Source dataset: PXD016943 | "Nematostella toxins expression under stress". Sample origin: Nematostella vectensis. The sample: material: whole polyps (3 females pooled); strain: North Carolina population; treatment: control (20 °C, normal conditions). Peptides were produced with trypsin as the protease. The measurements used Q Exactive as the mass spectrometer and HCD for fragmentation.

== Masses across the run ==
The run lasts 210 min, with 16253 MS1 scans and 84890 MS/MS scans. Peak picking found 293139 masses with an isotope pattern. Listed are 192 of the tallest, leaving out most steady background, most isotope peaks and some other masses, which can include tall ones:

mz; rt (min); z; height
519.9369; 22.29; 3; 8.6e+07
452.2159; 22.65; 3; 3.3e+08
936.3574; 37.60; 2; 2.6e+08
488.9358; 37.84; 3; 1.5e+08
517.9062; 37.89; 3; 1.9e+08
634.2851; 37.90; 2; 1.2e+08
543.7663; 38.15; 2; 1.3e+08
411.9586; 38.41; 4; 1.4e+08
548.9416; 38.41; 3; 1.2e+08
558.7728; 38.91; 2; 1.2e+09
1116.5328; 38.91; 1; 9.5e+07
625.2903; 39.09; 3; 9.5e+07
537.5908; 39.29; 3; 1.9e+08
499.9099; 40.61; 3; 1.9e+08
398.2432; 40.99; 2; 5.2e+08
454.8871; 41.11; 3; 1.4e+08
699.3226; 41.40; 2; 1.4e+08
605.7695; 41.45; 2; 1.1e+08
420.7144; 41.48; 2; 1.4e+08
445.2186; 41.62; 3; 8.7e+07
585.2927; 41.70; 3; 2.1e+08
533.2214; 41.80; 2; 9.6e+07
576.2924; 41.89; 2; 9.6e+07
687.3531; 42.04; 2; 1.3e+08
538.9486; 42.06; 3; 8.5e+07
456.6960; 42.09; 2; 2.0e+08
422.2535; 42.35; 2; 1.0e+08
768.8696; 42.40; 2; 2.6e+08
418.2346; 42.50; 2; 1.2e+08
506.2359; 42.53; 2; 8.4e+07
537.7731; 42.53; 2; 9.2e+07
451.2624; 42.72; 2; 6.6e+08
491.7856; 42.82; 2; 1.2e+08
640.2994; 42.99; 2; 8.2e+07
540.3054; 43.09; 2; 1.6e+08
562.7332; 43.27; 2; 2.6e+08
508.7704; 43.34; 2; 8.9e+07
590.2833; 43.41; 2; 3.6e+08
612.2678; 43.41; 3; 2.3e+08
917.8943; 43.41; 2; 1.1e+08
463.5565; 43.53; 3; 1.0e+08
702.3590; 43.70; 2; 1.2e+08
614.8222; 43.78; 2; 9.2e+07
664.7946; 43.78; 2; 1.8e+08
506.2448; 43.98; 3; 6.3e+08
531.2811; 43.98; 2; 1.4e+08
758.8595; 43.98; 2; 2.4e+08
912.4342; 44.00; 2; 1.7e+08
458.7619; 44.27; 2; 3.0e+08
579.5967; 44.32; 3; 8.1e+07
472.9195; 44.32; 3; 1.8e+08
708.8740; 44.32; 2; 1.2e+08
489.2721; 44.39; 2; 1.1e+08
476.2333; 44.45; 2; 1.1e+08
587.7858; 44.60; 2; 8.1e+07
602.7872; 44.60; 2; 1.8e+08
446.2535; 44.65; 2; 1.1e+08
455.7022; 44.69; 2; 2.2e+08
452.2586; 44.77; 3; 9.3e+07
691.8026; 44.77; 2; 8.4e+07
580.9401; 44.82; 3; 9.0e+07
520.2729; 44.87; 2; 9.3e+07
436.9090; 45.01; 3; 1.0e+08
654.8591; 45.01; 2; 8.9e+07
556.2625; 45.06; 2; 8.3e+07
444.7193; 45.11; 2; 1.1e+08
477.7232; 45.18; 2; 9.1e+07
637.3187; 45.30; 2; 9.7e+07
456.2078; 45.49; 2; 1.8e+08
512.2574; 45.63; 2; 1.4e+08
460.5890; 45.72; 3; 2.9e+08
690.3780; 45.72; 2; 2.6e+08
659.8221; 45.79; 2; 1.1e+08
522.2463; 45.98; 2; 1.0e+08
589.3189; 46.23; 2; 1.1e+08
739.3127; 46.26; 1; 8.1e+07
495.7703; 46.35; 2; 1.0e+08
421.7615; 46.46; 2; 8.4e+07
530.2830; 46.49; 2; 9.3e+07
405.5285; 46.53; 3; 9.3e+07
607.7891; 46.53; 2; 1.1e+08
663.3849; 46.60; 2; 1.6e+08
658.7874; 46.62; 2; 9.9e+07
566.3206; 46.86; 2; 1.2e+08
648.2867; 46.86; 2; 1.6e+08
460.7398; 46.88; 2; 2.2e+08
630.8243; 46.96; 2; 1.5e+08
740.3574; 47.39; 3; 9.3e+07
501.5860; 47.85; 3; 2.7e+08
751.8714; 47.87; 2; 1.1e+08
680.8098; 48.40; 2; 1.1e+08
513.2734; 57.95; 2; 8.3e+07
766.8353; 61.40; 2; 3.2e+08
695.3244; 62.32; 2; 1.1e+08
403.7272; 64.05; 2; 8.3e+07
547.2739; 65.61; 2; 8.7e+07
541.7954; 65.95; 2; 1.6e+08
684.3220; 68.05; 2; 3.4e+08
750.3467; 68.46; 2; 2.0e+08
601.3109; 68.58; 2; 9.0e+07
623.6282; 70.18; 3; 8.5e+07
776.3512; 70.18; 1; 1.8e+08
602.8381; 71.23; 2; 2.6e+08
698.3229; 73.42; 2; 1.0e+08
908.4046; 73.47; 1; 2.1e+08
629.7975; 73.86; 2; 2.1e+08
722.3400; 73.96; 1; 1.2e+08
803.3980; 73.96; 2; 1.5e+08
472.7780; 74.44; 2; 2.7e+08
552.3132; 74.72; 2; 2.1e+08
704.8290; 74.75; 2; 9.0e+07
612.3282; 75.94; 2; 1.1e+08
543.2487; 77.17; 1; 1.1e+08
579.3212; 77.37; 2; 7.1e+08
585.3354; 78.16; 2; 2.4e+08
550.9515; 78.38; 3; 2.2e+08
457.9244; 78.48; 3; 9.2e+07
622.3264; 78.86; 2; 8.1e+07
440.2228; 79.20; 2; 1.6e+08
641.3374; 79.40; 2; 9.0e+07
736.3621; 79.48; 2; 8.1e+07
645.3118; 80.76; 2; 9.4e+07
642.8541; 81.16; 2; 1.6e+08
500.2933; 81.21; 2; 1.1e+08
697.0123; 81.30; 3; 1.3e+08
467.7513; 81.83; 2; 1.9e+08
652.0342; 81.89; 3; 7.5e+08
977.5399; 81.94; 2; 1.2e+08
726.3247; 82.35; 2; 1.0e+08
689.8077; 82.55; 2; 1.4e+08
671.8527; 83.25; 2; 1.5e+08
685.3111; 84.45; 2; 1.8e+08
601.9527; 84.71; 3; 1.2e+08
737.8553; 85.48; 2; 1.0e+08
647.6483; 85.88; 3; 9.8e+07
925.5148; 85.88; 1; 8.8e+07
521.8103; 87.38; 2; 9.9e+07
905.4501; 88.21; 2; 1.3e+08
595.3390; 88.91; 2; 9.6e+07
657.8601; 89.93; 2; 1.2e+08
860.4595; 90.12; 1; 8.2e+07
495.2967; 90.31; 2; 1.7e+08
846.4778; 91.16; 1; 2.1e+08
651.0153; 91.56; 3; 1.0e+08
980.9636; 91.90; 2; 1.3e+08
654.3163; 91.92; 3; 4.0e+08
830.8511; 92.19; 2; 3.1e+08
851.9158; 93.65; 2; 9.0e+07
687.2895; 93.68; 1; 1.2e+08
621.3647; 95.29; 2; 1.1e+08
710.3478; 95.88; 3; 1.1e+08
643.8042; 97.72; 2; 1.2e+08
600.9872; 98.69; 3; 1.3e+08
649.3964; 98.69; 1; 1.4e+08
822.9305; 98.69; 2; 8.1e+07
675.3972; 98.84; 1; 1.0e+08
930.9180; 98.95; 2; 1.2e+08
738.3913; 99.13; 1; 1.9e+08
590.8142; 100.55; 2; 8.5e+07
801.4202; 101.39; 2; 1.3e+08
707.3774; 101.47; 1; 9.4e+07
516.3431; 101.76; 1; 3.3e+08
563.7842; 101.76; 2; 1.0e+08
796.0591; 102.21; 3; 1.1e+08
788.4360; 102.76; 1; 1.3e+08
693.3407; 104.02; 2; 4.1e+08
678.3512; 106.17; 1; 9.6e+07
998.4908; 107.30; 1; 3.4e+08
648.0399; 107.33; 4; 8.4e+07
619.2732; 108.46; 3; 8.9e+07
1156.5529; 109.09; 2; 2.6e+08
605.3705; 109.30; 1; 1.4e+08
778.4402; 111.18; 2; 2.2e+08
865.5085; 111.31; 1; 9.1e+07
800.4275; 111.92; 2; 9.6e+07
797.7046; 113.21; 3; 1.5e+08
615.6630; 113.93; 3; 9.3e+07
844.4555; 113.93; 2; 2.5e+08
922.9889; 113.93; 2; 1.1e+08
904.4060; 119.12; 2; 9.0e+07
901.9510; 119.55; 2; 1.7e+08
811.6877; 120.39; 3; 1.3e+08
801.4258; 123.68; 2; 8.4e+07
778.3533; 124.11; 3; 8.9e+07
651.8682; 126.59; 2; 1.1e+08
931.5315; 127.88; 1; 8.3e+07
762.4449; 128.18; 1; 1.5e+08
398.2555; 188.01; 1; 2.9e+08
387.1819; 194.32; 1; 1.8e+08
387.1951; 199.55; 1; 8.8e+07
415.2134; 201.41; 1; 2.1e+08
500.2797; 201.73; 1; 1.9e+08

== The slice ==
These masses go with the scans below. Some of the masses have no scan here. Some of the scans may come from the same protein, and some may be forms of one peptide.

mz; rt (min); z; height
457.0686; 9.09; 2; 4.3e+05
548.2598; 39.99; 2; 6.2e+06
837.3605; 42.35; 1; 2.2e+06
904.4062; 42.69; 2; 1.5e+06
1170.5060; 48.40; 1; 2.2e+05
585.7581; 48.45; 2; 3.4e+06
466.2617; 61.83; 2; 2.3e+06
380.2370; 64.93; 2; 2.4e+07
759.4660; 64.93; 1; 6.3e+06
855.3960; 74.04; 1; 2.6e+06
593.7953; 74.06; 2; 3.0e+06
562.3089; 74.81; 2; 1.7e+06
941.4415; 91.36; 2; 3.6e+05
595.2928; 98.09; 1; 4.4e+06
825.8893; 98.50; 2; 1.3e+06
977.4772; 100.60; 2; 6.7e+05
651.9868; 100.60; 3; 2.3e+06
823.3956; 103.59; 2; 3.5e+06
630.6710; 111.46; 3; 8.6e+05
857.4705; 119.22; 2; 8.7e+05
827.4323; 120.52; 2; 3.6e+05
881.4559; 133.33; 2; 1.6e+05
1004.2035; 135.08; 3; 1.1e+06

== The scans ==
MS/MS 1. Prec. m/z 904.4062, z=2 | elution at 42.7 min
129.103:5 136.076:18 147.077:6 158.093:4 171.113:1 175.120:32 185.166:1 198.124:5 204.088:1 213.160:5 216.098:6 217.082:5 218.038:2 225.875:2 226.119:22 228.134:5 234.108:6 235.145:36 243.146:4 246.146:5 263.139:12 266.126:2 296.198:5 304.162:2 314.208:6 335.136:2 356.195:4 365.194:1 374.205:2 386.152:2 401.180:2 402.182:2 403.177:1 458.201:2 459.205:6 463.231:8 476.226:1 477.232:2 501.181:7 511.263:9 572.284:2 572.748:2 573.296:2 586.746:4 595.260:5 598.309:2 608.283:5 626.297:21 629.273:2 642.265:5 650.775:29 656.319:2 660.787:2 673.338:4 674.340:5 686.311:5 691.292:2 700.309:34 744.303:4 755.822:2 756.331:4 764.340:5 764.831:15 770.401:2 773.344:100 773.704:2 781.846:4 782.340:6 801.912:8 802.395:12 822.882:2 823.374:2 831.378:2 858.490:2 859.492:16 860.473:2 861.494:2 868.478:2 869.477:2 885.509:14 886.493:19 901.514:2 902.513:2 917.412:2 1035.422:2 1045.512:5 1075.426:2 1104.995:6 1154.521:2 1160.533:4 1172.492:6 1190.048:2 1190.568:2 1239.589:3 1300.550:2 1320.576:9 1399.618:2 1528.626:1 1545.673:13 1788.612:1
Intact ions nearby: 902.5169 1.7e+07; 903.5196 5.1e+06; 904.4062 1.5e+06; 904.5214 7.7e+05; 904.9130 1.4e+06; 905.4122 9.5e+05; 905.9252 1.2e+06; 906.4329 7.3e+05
What each peak is: y1 at 147.077; y2 at 246.146; y3 at 374.205; y4 at 511.263; y7 at 802.395; y8 at 917.412; y8^2 at 459.205; y9 at 1045.512; y10 at 1160.533; y11 at 1320.576; y11^2 at 660.787; y13 at 1545.673; y13^2 at 773.344; y14^2 at 822.882; b2 at 263.139; b13^2 at 781.846; b14^2 at 831.378; y2-18 at 228.134; y3-18 at 356.195; y13-18^2 at 764.340; y13-17^2 at 764.831; a2 at 235.145; internal HQV at 365.194; internal PQC[Carbamidomethyl] at 386.152; internal PQC[Carbamidomethyl]D at 501.181; internal PQC[Carbamidomethyl]DK at 629.273; internal PQC[Carbamidomethyl]DKD at 744.303; imm Y at 136.076; b13^2 13C at 782.340
Candidate: YVPQC[Carbamidomethyl]DKDGSFHQVQ
Probability correct: 0.90
From: Thyroglobulin type-1 domain-containing protein (NEMVEDRAFT_v1g6927, A7TCB6)

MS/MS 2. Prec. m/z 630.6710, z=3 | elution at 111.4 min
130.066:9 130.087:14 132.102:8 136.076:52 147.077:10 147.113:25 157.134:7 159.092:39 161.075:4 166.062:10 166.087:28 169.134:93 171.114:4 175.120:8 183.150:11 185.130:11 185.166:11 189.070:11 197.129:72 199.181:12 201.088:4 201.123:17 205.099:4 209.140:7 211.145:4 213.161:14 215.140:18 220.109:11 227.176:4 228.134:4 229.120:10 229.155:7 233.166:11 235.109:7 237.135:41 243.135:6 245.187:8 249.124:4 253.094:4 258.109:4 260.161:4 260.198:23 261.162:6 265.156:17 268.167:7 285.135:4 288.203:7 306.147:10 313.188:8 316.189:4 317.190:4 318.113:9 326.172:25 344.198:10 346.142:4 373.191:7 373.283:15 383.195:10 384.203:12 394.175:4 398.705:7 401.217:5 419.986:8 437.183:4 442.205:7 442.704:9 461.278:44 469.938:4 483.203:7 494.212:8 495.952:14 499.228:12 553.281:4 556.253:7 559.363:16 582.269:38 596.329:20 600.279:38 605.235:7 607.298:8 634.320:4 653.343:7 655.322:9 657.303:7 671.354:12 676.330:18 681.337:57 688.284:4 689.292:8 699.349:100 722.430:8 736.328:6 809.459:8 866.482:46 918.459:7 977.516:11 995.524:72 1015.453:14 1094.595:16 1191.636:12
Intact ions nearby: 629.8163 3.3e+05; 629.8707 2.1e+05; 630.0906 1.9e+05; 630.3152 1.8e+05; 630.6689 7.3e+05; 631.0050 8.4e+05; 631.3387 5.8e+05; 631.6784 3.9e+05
What each peak is: y1 at 147.113; y2 at 260.198; y3 at 373.283; y4 at 559.363; y5 at 722.430; y6 at 809.459; y7 at 866.482; y8 at 995.524; y9 at 1094.595; y10 at 1191.636; y10^2 at 596.329; b2 at 237.135; b3 at 384.203; b4 at 499.228; b5 at 600.279; b6 at 699.349; b7^2 at 398.705; y1-17 at 130.087; y8-18 at 977.516; b5-18 at 582.269; b6-18 at 681.337; a2 at 209.140; a6 at 671.354; internal VP-28 at 169.134; internal VP at 197.129; internal IL-28 at 199.181; internal TV at 201.123; internal IL at 227.176; internal VE at 229.120; internal HF at 285.135; internal PVE at 326.172; internal PVEG at 383.195; internal SYW at 437.183; imm Y at 136.076; imm W at 159.092
Candidate: VHFDTVPVEGSYWILK
Probability correct: 0.99
From: Lipocalin/cytosolic fatty-acid binding domain-containing protein (NEMVEDRAFT_v1g170611, A7SH61)

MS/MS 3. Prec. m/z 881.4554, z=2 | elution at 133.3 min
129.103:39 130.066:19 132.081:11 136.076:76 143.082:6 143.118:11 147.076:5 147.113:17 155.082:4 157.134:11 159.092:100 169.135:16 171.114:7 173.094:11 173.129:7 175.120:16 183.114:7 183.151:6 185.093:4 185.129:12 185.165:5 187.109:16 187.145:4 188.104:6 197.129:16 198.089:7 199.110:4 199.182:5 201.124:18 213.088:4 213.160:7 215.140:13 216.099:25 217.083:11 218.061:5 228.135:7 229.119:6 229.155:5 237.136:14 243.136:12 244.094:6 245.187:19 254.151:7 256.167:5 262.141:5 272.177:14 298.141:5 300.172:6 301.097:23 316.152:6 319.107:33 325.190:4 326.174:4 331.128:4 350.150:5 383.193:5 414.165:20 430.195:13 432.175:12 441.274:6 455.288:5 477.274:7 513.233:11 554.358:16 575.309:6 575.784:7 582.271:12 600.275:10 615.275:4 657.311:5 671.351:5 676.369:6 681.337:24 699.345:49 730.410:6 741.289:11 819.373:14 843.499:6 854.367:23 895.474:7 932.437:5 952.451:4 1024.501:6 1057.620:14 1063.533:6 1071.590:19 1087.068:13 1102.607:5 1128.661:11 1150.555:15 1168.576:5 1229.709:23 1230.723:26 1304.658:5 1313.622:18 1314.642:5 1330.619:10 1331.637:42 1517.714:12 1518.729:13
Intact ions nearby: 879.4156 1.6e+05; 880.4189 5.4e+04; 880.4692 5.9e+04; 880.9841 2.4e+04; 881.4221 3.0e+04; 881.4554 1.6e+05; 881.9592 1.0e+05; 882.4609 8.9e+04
Against scan 2, this peptide measures about 128.09 Da lighter. Shared peaks include that scan's b2, b5 and b6. Shifted by that mass: that scan's y3 to 245.187 (y2 here), y10 to 1063.533 (y9 here).
What each peak is: y2 at 245.187; y9 at 1063.533; b2 at 237.136; b5 at 600.275; b6 at 699.345; b8 at 895.474; b9 at 1024.501; b11 at 1168.576; b12 at 1331.637; b13 at 1517.714; b5-18 at 582.271; b6-18 at 681.337; b11-18 at 1150.555; b11-18^2 at 575.784; b12-18 at 1313.622; b12-18^2 at 657.311; a6 at 671.351; internal DTV-18 at 298.141; internal DTV at 316.152; internal PVE at 326.174; internal PVEG at 383.193; imm Y at 136.076; imm W at 159.092; b13 13C at 1518.729
Candidate: VHFDTVPVEGSYWIL
Probability correct: 0.99
From: Lipocalin/cytosolic fatty-acid binding domain-containing protein (NEMVEDRAFT_v1g170611, A7SH61)

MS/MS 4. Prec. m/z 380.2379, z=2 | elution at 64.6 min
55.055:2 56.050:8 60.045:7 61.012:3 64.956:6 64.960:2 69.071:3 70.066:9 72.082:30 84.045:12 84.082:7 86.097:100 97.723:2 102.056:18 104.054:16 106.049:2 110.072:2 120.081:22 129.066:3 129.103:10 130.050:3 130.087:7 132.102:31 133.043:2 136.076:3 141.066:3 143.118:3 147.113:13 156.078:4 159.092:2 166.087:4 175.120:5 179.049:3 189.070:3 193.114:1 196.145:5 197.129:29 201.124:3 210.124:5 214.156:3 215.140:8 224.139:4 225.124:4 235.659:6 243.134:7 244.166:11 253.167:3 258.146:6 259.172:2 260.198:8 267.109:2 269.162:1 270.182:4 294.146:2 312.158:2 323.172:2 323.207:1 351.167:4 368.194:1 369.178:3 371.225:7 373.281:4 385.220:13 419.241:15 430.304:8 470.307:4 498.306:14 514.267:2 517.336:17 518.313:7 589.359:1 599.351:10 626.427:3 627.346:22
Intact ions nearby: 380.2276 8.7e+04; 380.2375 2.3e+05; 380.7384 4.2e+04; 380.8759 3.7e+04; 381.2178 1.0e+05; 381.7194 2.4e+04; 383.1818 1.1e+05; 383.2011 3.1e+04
What each peak is: y1 at 147.113; y2 at 260.198; y3 at 373.281; y4 at 430.304; y5 at 517.336; y5^2 at 259.172; b2 at 243.134; y1-18 at 129.103; y1-17 at 130.087; b2-18 at 225.124; b3-18 at 312.158; b4-18 at 369.178; a1 at 102.056; a2 at 215.140; internal LSG at 258.146; imm S at 60.045; imm E-18 at 84.045; imm K-17 at 84.082; imm L/I at 86.097
Candidate: ELSGLLK
Probability correct: 0.98
From: DNA 3'-5' helicase (NEMVEDRAFT_v1g200169, A7RPI7)

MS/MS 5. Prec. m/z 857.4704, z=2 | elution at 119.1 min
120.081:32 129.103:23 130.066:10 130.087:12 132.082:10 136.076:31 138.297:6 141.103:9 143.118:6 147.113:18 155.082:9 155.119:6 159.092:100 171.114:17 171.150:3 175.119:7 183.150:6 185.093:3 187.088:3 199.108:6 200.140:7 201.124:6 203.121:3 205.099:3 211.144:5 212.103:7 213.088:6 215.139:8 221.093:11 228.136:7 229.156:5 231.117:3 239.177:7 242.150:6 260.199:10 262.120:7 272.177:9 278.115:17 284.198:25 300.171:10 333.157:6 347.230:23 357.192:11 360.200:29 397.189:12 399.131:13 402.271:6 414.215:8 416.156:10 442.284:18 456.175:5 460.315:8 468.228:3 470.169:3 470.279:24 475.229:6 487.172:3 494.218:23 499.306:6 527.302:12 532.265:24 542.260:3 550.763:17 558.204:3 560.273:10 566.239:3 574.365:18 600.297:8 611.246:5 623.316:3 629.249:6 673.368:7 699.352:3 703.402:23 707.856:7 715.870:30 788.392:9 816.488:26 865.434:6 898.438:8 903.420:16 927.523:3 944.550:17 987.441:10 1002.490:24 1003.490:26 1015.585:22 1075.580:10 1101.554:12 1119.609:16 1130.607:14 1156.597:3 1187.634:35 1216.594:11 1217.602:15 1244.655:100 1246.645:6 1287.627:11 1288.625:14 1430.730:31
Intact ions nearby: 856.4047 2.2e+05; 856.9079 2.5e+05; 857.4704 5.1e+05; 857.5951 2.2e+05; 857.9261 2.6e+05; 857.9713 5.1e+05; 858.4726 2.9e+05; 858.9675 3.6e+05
What each peak is: y1 at 147.113; y2 at 260.199; y3 at 347.230; y4 at 460.315; y5 at 574.365; y6 at 703.402; y7 at 816.488; y8 at 944.550; y9 at 1015.585; y10 at 1130.607; y11 at 1187.634; y12 at 1244.655; y13 at 1430.730; y13^2 at 715.870; b2 at 171.114; b3 at 284.198; b4 at 470.279; b5 at 527.302; b7 at 699.352; b9 at 898.438; y1-18 at 129.103; y1-17 at 130.087; y8-17 at 927.523; a2 at 143.118; a4 at 442.284; a5 at 499.306; internal NL-28 at 200.140; internal LS at 201.124; internal NL at 228.136; internal QL at 242.150; internal IW-28 at 272.177; internal IW at 300.171; internal GIW at 357.192; internal GIWG at 414.215; internal WGGD at 416.156; imm W at 159.092
Candidate: LGIWGGDAQLENLSLK
Probability correct: 0.99
From: Tudor domain-containing protein (NEMVEDRAFT_v1g246510, A7SP53)

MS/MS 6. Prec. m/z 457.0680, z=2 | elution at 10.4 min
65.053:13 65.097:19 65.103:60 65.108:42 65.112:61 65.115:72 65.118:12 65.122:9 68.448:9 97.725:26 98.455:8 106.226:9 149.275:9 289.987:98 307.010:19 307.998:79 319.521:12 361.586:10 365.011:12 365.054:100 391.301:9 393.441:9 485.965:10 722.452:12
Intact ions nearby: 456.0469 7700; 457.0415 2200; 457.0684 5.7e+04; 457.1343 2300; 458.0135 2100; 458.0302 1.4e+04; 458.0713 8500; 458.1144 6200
What each peak is: nothing assigned
Candidate: unidentified

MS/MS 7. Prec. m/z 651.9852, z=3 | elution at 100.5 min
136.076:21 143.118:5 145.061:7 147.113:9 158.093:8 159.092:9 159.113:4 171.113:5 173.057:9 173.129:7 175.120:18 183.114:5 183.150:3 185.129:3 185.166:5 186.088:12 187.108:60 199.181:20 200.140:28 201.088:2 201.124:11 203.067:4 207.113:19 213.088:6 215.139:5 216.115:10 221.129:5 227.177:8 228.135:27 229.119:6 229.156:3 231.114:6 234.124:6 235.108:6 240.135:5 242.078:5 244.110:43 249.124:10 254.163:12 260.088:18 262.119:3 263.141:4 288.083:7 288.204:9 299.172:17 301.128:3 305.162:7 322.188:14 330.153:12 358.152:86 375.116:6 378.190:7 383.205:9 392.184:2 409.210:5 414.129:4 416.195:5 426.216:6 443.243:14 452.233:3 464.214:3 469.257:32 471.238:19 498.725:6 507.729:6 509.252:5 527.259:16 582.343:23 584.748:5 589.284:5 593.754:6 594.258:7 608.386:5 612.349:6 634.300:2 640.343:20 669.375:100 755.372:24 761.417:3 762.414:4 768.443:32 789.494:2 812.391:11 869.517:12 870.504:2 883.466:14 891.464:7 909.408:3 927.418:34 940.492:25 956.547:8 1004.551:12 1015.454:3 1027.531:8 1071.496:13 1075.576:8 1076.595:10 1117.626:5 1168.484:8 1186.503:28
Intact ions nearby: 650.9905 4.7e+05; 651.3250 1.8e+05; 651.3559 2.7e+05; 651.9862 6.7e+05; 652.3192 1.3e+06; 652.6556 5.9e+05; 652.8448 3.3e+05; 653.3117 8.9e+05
What each peak is: y1 at 175.120; y2 at 322.188; y3 at 469.257; y4 at 582.343; y5 at 669.375; y6 at 768.443; y7 at 883.466; y8 at 940.492; y9 at 1027.531; b2 at 254.163; b3 at 383.205; b5 at 527.259; b6 at 640.343; b7 at 755.372; b7^2 at 378.190; b8 at 812.391; b9 at 927.418; b9^2 at 464.214; b10^2 at 507.729; b12 at 1186.503; b12^2 at 593.754; y1-17 at 158.093; y2-17 at 305.162; y3-17 at 452.233; b5-18 at 509.252; b9-18 at 909.408; b10-18^2 at 498.725; b12-18 at 1168.484; b12-18^2 at 584.748; a6 at 612.349; internal GDS-18 at 242.078; internal GDS at 260.088; internal DGD at 288.083; internal DGDS at 375.116; b12^2 13C at 594.258
Candidate: RPEGSLDGDSGDVSLFFR
Probability correct: 0.99
From: Laminin G domain-containing protein (NEMVEDRAFT_v1g245332, A7SHM6)

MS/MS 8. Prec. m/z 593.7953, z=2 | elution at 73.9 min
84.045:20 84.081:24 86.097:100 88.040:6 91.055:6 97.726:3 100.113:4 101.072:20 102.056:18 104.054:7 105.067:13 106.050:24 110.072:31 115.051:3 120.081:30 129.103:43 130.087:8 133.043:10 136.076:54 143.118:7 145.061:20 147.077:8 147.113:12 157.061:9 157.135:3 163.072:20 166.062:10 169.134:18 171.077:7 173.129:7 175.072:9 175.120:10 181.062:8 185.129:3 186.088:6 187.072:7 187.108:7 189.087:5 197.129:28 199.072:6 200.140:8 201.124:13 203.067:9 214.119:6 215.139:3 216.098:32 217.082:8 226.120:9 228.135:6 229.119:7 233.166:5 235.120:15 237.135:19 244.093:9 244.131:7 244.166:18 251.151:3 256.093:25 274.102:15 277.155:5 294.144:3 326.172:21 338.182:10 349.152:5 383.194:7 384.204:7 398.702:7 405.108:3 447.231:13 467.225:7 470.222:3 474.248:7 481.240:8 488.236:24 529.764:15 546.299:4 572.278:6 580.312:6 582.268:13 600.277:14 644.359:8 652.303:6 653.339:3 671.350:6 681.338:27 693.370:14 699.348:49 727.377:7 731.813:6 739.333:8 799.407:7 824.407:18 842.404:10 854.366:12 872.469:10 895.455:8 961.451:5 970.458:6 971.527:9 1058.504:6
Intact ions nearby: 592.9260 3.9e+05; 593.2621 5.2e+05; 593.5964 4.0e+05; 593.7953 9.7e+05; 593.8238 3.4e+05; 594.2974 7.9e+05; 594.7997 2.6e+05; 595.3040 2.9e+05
Compared with scan 3, the neutral mass is about 575.32 Da lighter. Shared peaks include that scan's b2, b5 and b6.
What each peak is: y1 at 106.050; y2 at 163.072; y5 at 488.236; b2 at 237.135; b3 at 384.204; b5 at 600.277; b6 at 699.348; b7^2 at 398.702; y1-18 at 88.040; y2-18 at 145.061; y3-18 at 274.102; y5-18 at 470.222; b5-18 at 582.268; b6-18 at 681.338; a6 at 671.350; internal PVE at 326.172; internal PVEG at 383.194; imm E-18 at 84.045; imm E at 102.056; imm H at 110.072; imm F at 120.081
Candidate: VHFDTVPVEGS
Probability correct: 0.99
From: Lipocalin/cytosolic fatty-acid binding domain-containing protein (NEMVEDRAFT_v1g170611, A7SH61)

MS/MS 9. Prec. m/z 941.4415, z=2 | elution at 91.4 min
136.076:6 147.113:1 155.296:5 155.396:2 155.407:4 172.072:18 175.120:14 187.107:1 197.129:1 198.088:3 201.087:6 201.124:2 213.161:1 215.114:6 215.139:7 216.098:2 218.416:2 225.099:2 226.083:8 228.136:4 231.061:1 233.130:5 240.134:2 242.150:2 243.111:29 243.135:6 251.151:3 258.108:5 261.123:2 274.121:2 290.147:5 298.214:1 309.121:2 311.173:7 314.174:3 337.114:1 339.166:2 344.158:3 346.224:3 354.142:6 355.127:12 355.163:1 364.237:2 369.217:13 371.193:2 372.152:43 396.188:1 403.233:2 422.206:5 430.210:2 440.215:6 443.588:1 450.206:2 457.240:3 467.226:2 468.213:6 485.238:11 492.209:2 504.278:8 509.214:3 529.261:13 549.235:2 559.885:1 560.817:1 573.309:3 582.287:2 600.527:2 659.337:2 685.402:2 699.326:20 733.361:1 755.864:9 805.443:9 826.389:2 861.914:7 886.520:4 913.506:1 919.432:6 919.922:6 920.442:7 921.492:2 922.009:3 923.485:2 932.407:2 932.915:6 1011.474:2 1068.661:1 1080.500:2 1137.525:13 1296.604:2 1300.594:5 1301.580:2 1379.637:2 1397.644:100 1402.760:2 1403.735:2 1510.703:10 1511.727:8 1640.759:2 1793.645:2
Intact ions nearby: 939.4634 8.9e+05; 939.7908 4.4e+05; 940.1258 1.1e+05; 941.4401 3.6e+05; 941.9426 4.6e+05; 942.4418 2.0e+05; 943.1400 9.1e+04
What each peak is: y1 at 175.120; y2 at 290.147; y3 at 403.233; y4 at 504.278; y7 at 805.443; y9 at 1080.500; y10 at 1137.525; y11 at 1300.594; y12 at 1397.644; y12^2 at 699.326; y13 at 1510.703; y13^2 at 755.864; b2 at 172.072; b3 at 243.111; b4 at 372.152; b5 at 485.238; b6 at 582.287; y12-18 at 1379.637; b3-18 at 225.099; b3-17 at 226.083; b4-18 at 354.142; b4-17 at 355.127; b5-18 at 467.226; b5-17 at 468.213; a3 at 215.114; a4 at 344.158; a5 at 457.240; p-17^2 at 932.915; internal TL-18 at 197.129; internal AE at 201.087; internal TL at 215.139; internal PY-28 at 233.130; internal EL at 243.135; internal GAE at 258.108; internal PY at 261.123; internal AEL at 314.174; internal GAEL at 371.193; imm Y at 136.076
Candidate: NGAELPYGC[Carbamidomethyl]DSTLTIDR
Probability correct: 0.99
From: Uncharacterized protein (NEMVEDRAFT_v1g211581, A7SFR8)

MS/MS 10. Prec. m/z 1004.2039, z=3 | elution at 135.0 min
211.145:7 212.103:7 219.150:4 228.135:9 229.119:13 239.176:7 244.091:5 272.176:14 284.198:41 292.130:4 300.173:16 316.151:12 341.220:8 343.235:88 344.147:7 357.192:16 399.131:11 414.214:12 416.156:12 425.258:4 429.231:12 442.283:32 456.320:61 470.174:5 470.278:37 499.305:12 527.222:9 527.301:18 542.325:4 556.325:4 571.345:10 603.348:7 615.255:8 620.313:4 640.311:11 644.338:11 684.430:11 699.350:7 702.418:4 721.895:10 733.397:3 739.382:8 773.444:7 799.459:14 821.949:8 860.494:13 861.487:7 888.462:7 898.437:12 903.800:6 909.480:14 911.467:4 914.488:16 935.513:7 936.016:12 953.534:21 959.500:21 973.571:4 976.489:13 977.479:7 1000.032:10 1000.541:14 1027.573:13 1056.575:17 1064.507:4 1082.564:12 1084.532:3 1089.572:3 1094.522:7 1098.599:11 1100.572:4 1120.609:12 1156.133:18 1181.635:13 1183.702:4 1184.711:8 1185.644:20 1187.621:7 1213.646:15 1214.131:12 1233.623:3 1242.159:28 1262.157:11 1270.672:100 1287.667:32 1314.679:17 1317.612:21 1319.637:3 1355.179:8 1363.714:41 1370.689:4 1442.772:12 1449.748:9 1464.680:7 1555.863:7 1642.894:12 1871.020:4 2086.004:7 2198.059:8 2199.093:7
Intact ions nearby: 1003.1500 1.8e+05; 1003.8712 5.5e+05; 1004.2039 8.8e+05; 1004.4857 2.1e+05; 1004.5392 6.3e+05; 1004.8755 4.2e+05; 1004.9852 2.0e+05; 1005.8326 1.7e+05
What each peak is: y3 at 343.235; y4 at 456.320; y5 at 571.345; y6 at 684.430; y7 at 799.459; y8 at 914.488; y9 at 1027.573; y10 at 1098.599; y11 at 1185.644; y12 at 1314.679; y13 at 1442.772; y13^2 at 721.895; y14 at 1555.863; y15 at 1642.894; y15^2 at 821.949; y17^2 at 935.513; y18^2 at 1000.032; y19^2 at 1056.575; y20^2 at 1120.609; y21^2 at 1156.133; y22^2 at 1213.646; y23^2 at 1242.159; y24^2 at 1270.672; y25^2 at 1363.714; b3 at 284.198; b4 at 470.278; b5 at 527.301; b7 at 699.350; b9 at 898.437; y23-17^2 at 1233.623; y24-17^2 at 1262.157; y25-17^2 at 1355.179; a4 at 442.283; a5 at 499.305; internal LP at 211.145; internal NL at 228.135; internal LD at 229.119; internal IW-28 at 272.176; internal IW at 300.173; internal LDD at 344.147; internal GIW at 357.192; internal GIWG at 414.214; internal WGGD at 416.156; y17^2 13C at 936.016; y18^2 13C at 1000.541
Candidate: LGIWGGDAQLENLSLKESALDDLDLPVK as its M+1 isotope
Probability correct: 0.99
From: Tudor domain-containing protein (NEMVEDRAFT_v1g246510, A7SP53)

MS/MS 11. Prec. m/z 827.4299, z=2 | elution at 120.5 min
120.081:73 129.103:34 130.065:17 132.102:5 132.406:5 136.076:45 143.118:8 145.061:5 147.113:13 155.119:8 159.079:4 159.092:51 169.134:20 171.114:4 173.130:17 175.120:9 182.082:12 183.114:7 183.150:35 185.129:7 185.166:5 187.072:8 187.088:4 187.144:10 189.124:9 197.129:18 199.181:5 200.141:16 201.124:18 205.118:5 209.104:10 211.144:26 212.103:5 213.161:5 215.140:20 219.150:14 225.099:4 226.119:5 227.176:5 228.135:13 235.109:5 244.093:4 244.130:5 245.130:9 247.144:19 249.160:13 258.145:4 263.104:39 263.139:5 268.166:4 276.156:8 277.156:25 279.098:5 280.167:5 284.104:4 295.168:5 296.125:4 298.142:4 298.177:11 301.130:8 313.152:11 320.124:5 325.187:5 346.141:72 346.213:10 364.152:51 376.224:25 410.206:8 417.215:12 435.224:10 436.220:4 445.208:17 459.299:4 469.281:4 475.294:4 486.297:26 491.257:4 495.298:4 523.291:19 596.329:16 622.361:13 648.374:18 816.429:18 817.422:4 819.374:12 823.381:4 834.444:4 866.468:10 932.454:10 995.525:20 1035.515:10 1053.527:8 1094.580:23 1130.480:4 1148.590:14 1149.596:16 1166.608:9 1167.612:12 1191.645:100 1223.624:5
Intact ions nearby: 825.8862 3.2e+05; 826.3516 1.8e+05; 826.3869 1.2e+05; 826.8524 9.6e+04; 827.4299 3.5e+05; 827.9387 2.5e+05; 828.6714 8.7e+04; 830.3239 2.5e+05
Relative to scan 2, the neutral mass is about 236.15 Da lighter. Shared peaks include that scan's y1, y8, y10 and y10^2.
What each peak is: y1 at 147.113; y8 at 995.525; y10 at 1191.645; y10^2 at 596.329; b2 at 263.104; b3 at 364.152; y1-18 at 129.103; b3-18 at 346.141; b4-18 at 445.208; a2 at 235.109; internal TVP-18 at 280.167; internal TVP at 298.177; imm F at 120.081; imm Y at 136.076; imm W at 159.092
Candidate: FDTVPVEGSYWILK
Probability correct: 0.90
From: Lipocalin/cytosolic fatty-acid binding domain-containing protein (NEMVEDRAFT_v1g170611, A7SH61)

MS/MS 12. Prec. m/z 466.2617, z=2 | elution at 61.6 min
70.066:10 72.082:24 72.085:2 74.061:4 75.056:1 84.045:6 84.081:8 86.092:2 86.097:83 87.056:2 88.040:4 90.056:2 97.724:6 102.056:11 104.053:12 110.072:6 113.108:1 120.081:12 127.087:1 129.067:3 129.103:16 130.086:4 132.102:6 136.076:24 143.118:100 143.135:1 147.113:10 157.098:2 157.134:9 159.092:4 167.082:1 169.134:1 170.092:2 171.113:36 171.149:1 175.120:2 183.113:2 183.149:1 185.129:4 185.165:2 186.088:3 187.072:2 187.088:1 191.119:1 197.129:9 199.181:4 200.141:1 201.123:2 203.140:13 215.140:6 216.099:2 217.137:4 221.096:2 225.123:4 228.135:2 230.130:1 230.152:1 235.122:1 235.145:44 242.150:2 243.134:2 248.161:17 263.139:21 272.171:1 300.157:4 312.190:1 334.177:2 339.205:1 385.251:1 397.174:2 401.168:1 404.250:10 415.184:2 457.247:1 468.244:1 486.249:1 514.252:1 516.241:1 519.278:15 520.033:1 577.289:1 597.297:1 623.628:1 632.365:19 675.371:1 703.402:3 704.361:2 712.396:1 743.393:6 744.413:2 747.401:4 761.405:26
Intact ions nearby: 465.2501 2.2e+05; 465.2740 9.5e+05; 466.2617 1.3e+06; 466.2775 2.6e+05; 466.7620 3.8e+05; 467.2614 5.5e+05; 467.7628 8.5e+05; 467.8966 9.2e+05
What each peak is: y1 at 147.113; y2 at 248.161; y4 at 404.250; y5 at 519.278; y6 at 632.365; y7 at 761.405; b2 at 171.113; b3 at 300.157; y1-18 at 129.103; y1-17 at 130.086; y2-18 at 230.152; y7-18 at 743.393; a2 at 143.118; internal GV at 157.098; internal VT-18 at 183.113; internal VT at 201.123; internal LE-28 at 215.140; internal LE-18 at 225.123; internal LE at 243.134; internal EIDG at 415.184; imm V at 72.082; imm T at 74.061; imm E-18 at 84.045; imm K-17 at 84.081; imm L/I at 86.097; imm D at 88.040; imm E at 102.056
Candidate: GLEIDGVTK
Probability correct: 0.99
From: Laminin G domain-containing protein (NEMVEDRAFT_v1g245332, A7SHM6)

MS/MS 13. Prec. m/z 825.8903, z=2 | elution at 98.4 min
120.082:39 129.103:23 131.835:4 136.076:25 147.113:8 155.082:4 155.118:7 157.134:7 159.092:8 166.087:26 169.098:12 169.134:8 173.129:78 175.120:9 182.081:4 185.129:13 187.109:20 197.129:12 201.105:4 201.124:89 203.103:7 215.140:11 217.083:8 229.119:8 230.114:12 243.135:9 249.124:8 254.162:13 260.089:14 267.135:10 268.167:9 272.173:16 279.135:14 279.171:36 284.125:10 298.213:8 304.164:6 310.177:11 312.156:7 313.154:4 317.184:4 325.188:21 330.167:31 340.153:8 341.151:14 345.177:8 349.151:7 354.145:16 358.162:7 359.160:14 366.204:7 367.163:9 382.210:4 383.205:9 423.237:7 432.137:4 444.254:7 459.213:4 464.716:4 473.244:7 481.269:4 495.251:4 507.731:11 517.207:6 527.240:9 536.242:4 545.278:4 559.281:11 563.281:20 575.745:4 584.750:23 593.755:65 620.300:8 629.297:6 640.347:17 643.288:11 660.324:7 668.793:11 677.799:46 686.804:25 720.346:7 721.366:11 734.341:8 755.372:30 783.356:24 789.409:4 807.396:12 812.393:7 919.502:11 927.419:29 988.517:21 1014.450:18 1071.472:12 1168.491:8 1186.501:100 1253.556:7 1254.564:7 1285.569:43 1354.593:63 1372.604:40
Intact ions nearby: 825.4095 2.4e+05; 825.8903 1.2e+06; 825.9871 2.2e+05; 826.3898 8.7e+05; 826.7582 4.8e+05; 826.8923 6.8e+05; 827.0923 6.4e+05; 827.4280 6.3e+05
Against scan 7, this peptide measures about 303.17 Da lighter. The peaks in common include scan 7's b3, b6, b7, b8, b9, b10^2, b12 and b12^2. Moved by the same mass: scan 7's y3 to 166.087 (y1 here), y4 to 279.171 (y2 here), y5 to 366.204 (y3 here).
What each peak is: y1 at 166.087; y2 at 279.171; y3 at 366.204; b2 at 254.162; b3 at 383.205; b6 at 640.347; b7 at 755.372; b8 at 812.393; b9 at 927.419; b10 at 1014.450; b10^2 at 507.731; b11 at 1071.472; b11^2 at 536.242; b12 at 1186.501; b12^2 at 593.755; b13 at 1285.569; b13^2 at 643.288; b14 at 1372.604; b14^2 at 686.804; b11-18^2 at 527.240; b12-18 at 1168.491; b12-18^2 at 584.750; b14-18 at 1354.593; b14-18^2 at 677.799; b15-18^2 at 734.341; internal VS-18 at 169.098; internal SL-28 at 173.129; internal VS at 187.109; internal SL at 201.124; internal LD at 229.119; internal GDS at 260.089; internal PEG at 284.125; internal SGDV at 359.160; imm F at 120.082
Candidate: RPEGSLDGDSGDVSLF
Probability correct: 0.99
From: Laminin G domain-containing protein (NEMVEDRAFT_v1g245332, A7SHM6)

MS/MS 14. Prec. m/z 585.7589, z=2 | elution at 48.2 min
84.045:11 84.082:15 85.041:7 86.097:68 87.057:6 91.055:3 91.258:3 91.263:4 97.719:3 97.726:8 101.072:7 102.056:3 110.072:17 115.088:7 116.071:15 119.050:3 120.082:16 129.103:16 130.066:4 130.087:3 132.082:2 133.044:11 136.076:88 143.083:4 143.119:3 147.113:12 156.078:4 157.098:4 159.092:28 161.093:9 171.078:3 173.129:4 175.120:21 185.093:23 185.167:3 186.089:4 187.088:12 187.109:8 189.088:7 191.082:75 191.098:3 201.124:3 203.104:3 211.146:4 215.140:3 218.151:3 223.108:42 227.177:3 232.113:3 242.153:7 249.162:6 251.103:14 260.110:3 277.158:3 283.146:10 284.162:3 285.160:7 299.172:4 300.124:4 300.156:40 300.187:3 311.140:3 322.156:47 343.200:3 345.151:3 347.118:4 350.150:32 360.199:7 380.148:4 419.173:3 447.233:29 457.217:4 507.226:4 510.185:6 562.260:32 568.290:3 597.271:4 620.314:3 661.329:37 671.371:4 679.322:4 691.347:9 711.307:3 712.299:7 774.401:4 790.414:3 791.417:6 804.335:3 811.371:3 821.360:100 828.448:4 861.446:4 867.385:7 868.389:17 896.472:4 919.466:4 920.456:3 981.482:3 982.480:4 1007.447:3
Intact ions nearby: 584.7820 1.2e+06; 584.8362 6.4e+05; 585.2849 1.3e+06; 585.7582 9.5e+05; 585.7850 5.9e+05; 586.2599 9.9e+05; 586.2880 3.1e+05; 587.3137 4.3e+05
What each peak is: y1 at 175.120; y3 at 360.199; y4 at 447.233; y5 at 562.260; y6 at 661.329; y7 at 821.360; y8 at 1007.447; b2 at 350.150; b3 at 510.185; y7-17 at 804.335; a2 at 322.156; imm Q-17 at 84.045; imm Q at 101.072; imm C(cam) at 133.044; imm Y at 136.076; imm W at 159.092
Candidate: YWC[Carbamidomethyl]VDSQGR
Probability correct: 0.99
From: Thyroglobulin type-1 domain-containing protein (NEMVEDRAFT_v1g6927, A7TCB6)

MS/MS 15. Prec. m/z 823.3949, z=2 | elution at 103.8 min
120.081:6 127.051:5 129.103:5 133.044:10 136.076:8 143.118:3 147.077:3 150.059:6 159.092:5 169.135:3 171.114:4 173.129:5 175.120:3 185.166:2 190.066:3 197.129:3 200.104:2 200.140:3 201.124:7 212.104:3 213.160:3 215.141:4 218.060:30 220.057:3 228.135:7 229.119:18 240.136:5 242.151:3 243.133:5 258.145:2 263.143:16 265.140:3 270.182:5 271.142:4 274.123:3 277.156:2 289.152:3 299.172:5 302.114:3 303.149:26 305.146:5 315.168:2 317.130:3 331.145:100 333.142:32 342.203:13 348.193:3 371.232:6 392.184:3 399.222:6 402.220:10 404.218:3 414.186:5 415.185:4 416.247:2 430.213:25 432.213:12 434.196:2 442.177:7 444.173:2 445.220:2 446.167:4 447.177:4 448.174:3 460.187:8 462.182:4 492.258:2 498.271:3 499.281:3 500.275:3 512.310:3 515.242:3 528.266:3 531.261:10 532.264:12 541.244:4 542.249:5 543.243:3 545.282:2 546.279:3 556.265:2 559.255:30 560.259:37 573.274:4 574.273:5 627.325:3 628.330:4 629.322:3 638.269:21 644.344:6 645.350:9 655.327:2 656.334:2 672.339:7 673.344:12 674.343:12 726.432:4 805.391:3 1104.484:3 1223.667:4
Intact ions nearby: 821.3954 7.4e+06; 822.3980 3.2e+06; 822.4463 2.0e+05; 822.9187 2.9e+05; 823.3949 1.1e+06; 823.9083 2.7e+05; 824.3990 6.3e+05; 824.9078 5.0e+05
What each peak is: nothing assigned
Candidate: none found

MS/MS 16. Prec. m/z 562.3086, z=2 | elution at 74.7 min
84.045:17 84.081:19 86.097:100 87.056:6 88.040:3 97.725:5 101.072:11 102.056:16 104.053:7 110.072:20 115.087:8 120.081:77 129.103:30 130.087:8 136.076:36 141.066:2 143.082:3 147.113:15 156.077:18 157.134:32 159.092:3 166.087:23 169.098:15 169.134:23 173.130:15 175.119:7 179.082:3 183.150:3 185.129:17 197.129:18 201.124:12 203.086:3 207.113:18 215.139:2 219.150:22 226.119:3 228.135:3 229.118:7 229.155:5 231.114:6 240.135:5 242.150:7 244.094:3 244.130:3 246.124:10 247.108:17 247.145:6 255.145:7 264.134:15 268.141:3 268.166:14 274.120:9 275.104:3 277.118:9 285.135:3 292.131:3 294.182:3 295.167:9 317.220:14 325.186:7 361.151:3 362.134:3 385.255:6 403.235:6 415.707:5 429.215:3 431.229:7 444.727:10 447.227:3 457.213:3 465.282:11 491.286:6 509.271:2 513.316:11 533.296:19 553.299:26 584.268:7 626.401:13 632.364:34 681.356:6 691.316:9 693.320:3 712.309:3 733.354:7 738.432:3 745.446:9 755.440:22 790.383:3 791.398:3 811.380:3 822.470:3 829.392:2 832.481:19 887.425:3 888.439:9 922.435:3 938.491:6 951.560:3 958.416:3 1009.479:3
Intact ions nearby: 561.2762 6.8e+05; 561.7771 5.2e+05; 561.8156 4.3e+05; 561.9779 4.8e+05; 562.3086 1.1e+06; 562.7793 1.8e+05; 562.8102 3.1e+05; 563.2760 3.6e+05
What each peak is: y1 at 147.113; y3 at 317.220; y5 at 533.296; y6 at 632.364; y7 at 745.446; y8 at 832.481; b2 at 292.131; y1-18 at 129.103; y1-17 at 130.087; b2-18 at 274.120; b2-17 at 275.104; b3-18 at 361.151; b3-17 at 362.134; a1 at 101.072; a2 at 264.134; p-18^2 at 553.299; imm Q-17 at 84.045; imm K-17 at 84.081; imm L/I at 86.097; imm D at 88.040; imm Y at 136.076
Candidate: QYSIVTDGLK
Probability correct: 0.99
From: Lipocalin/cytosolic fatty-acid binding domain-containing protein (NEMVEDRAFT_v1g170611, A7SH61)

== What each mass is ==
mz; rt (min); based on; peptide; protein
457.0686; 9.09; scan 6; unknown; -
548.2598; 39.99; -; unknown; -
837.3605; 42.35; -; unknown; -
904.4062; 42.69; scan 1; YVPQC[Carbamidomethyl]DKDGSFHQVQ; Thyroglobulin type-1 domain-containing protein (A7TCB6)
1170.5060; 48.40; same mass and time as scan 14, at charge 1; YWC[Carbamidomethyl]VDSQGR; Thyroglobulin type-1 domain-containing protein (A7TCB6)
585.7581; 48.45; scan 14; YWC[Carbamidomethyl]VDSQGR; Thyroglobulin type-1 domain-containing protein (A7TCB6)
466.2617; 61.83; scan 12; GLEIDGVTK; Laminin G domain-containing protein (A7SHM6)
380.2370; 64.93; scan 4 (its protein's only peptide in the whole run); ELSGLLK; DNA 3'-5' helicase (A7RPI7) (rests on one peptide)
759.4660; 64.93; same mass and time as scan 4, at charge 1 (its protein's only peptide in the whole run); ELSGLLK; DNA 3'-5' helicase (A7RPI7) (rests on one peptide)
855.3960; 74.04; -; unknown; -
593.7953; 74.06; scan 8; VHFDTVPVEGS; Lipocalin/cytosolic fatty-acid binding domain-containing protein (A7SH61)
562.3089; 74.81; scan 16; QYSIVTDGLK; Lipocalin/cytosolic fatty-acid binding domain-containing protein (A7SH61)
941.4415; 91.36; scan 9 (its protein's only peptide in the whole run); NGAELPYGC[Carbamidomethyl]DSTLTIDR; Uncharacterized protein (A7SFR8) (rests on one peptide)
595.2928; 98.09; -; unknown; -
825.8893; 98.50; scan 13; RPEGSLDGDSGDVSLF; Laminin G domain-containing protein (A7SHM6)
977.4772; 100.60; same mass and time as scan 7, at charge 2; RPEGSLDGDSGDVSLFFR; Laminin G domain-containing protein (A7SHM6)
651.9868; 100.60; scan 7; RPEGSLDGDSGDVSLFFR; Laminin G domain-containing protein (A7SHM6)
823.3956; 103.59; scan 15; unknown; -
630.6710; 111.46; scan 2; VHFDTVPVEGSYWILK; Lipocalin/cytosolic fatty-acid binding domain-containing protein (A7SH61)
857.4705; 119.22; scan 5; LGIWGGDAQLENLSLK; Tudor domain-containing protein (A7SP53)
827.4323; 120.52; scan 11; FDTVPVEGSYWILK; Lipocalin/cytosolic fatty-acid binding domain-containing protein (A7SH61)
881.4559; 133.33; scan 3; VHFDTVPVEGSYWIL; Lipocalin/cytosolic fatty-acid binding domain-containing protein (A7SH61)
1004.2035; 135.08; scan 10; LGIWGGDAQLENLSLKESALDDLDLPVK as its M+1 isotope; Tudor domain-containing protein (A7SP53)

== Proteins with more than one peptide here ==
- Scans 1 and 14: 2 peptides of Thyroglobulin type-1 domain-containing protein (NEMVEDRAFT_v1g6927, A7TCB6). These scans cover residues 116-124 and 154-168 of its 198 residues.
- Scans 2, 3, 8, 11 and 16: 5 peptides of Lipocalin/cytosolic fatty-acid binding domain-containing protein (NEMVEDRAFT_v1g170611, A7SH61). These scans cover residues 101-116 and 126-135 of its 199 residues.
- Scans 5 and 10: 2 peptides of Tudor domain-containing protein (NEMVEDRAFT_v1g246510, A7SP53). These scans cover residues 29-56 of its 3755 residues.
- Scans 7, 12 and 13: 3 peptides of Laminin G domain-containing protein (NEMVEDRAFT_v1g245332, A7SHM6). These scans cover residues 40-57 and 126-134 of its 316 residues.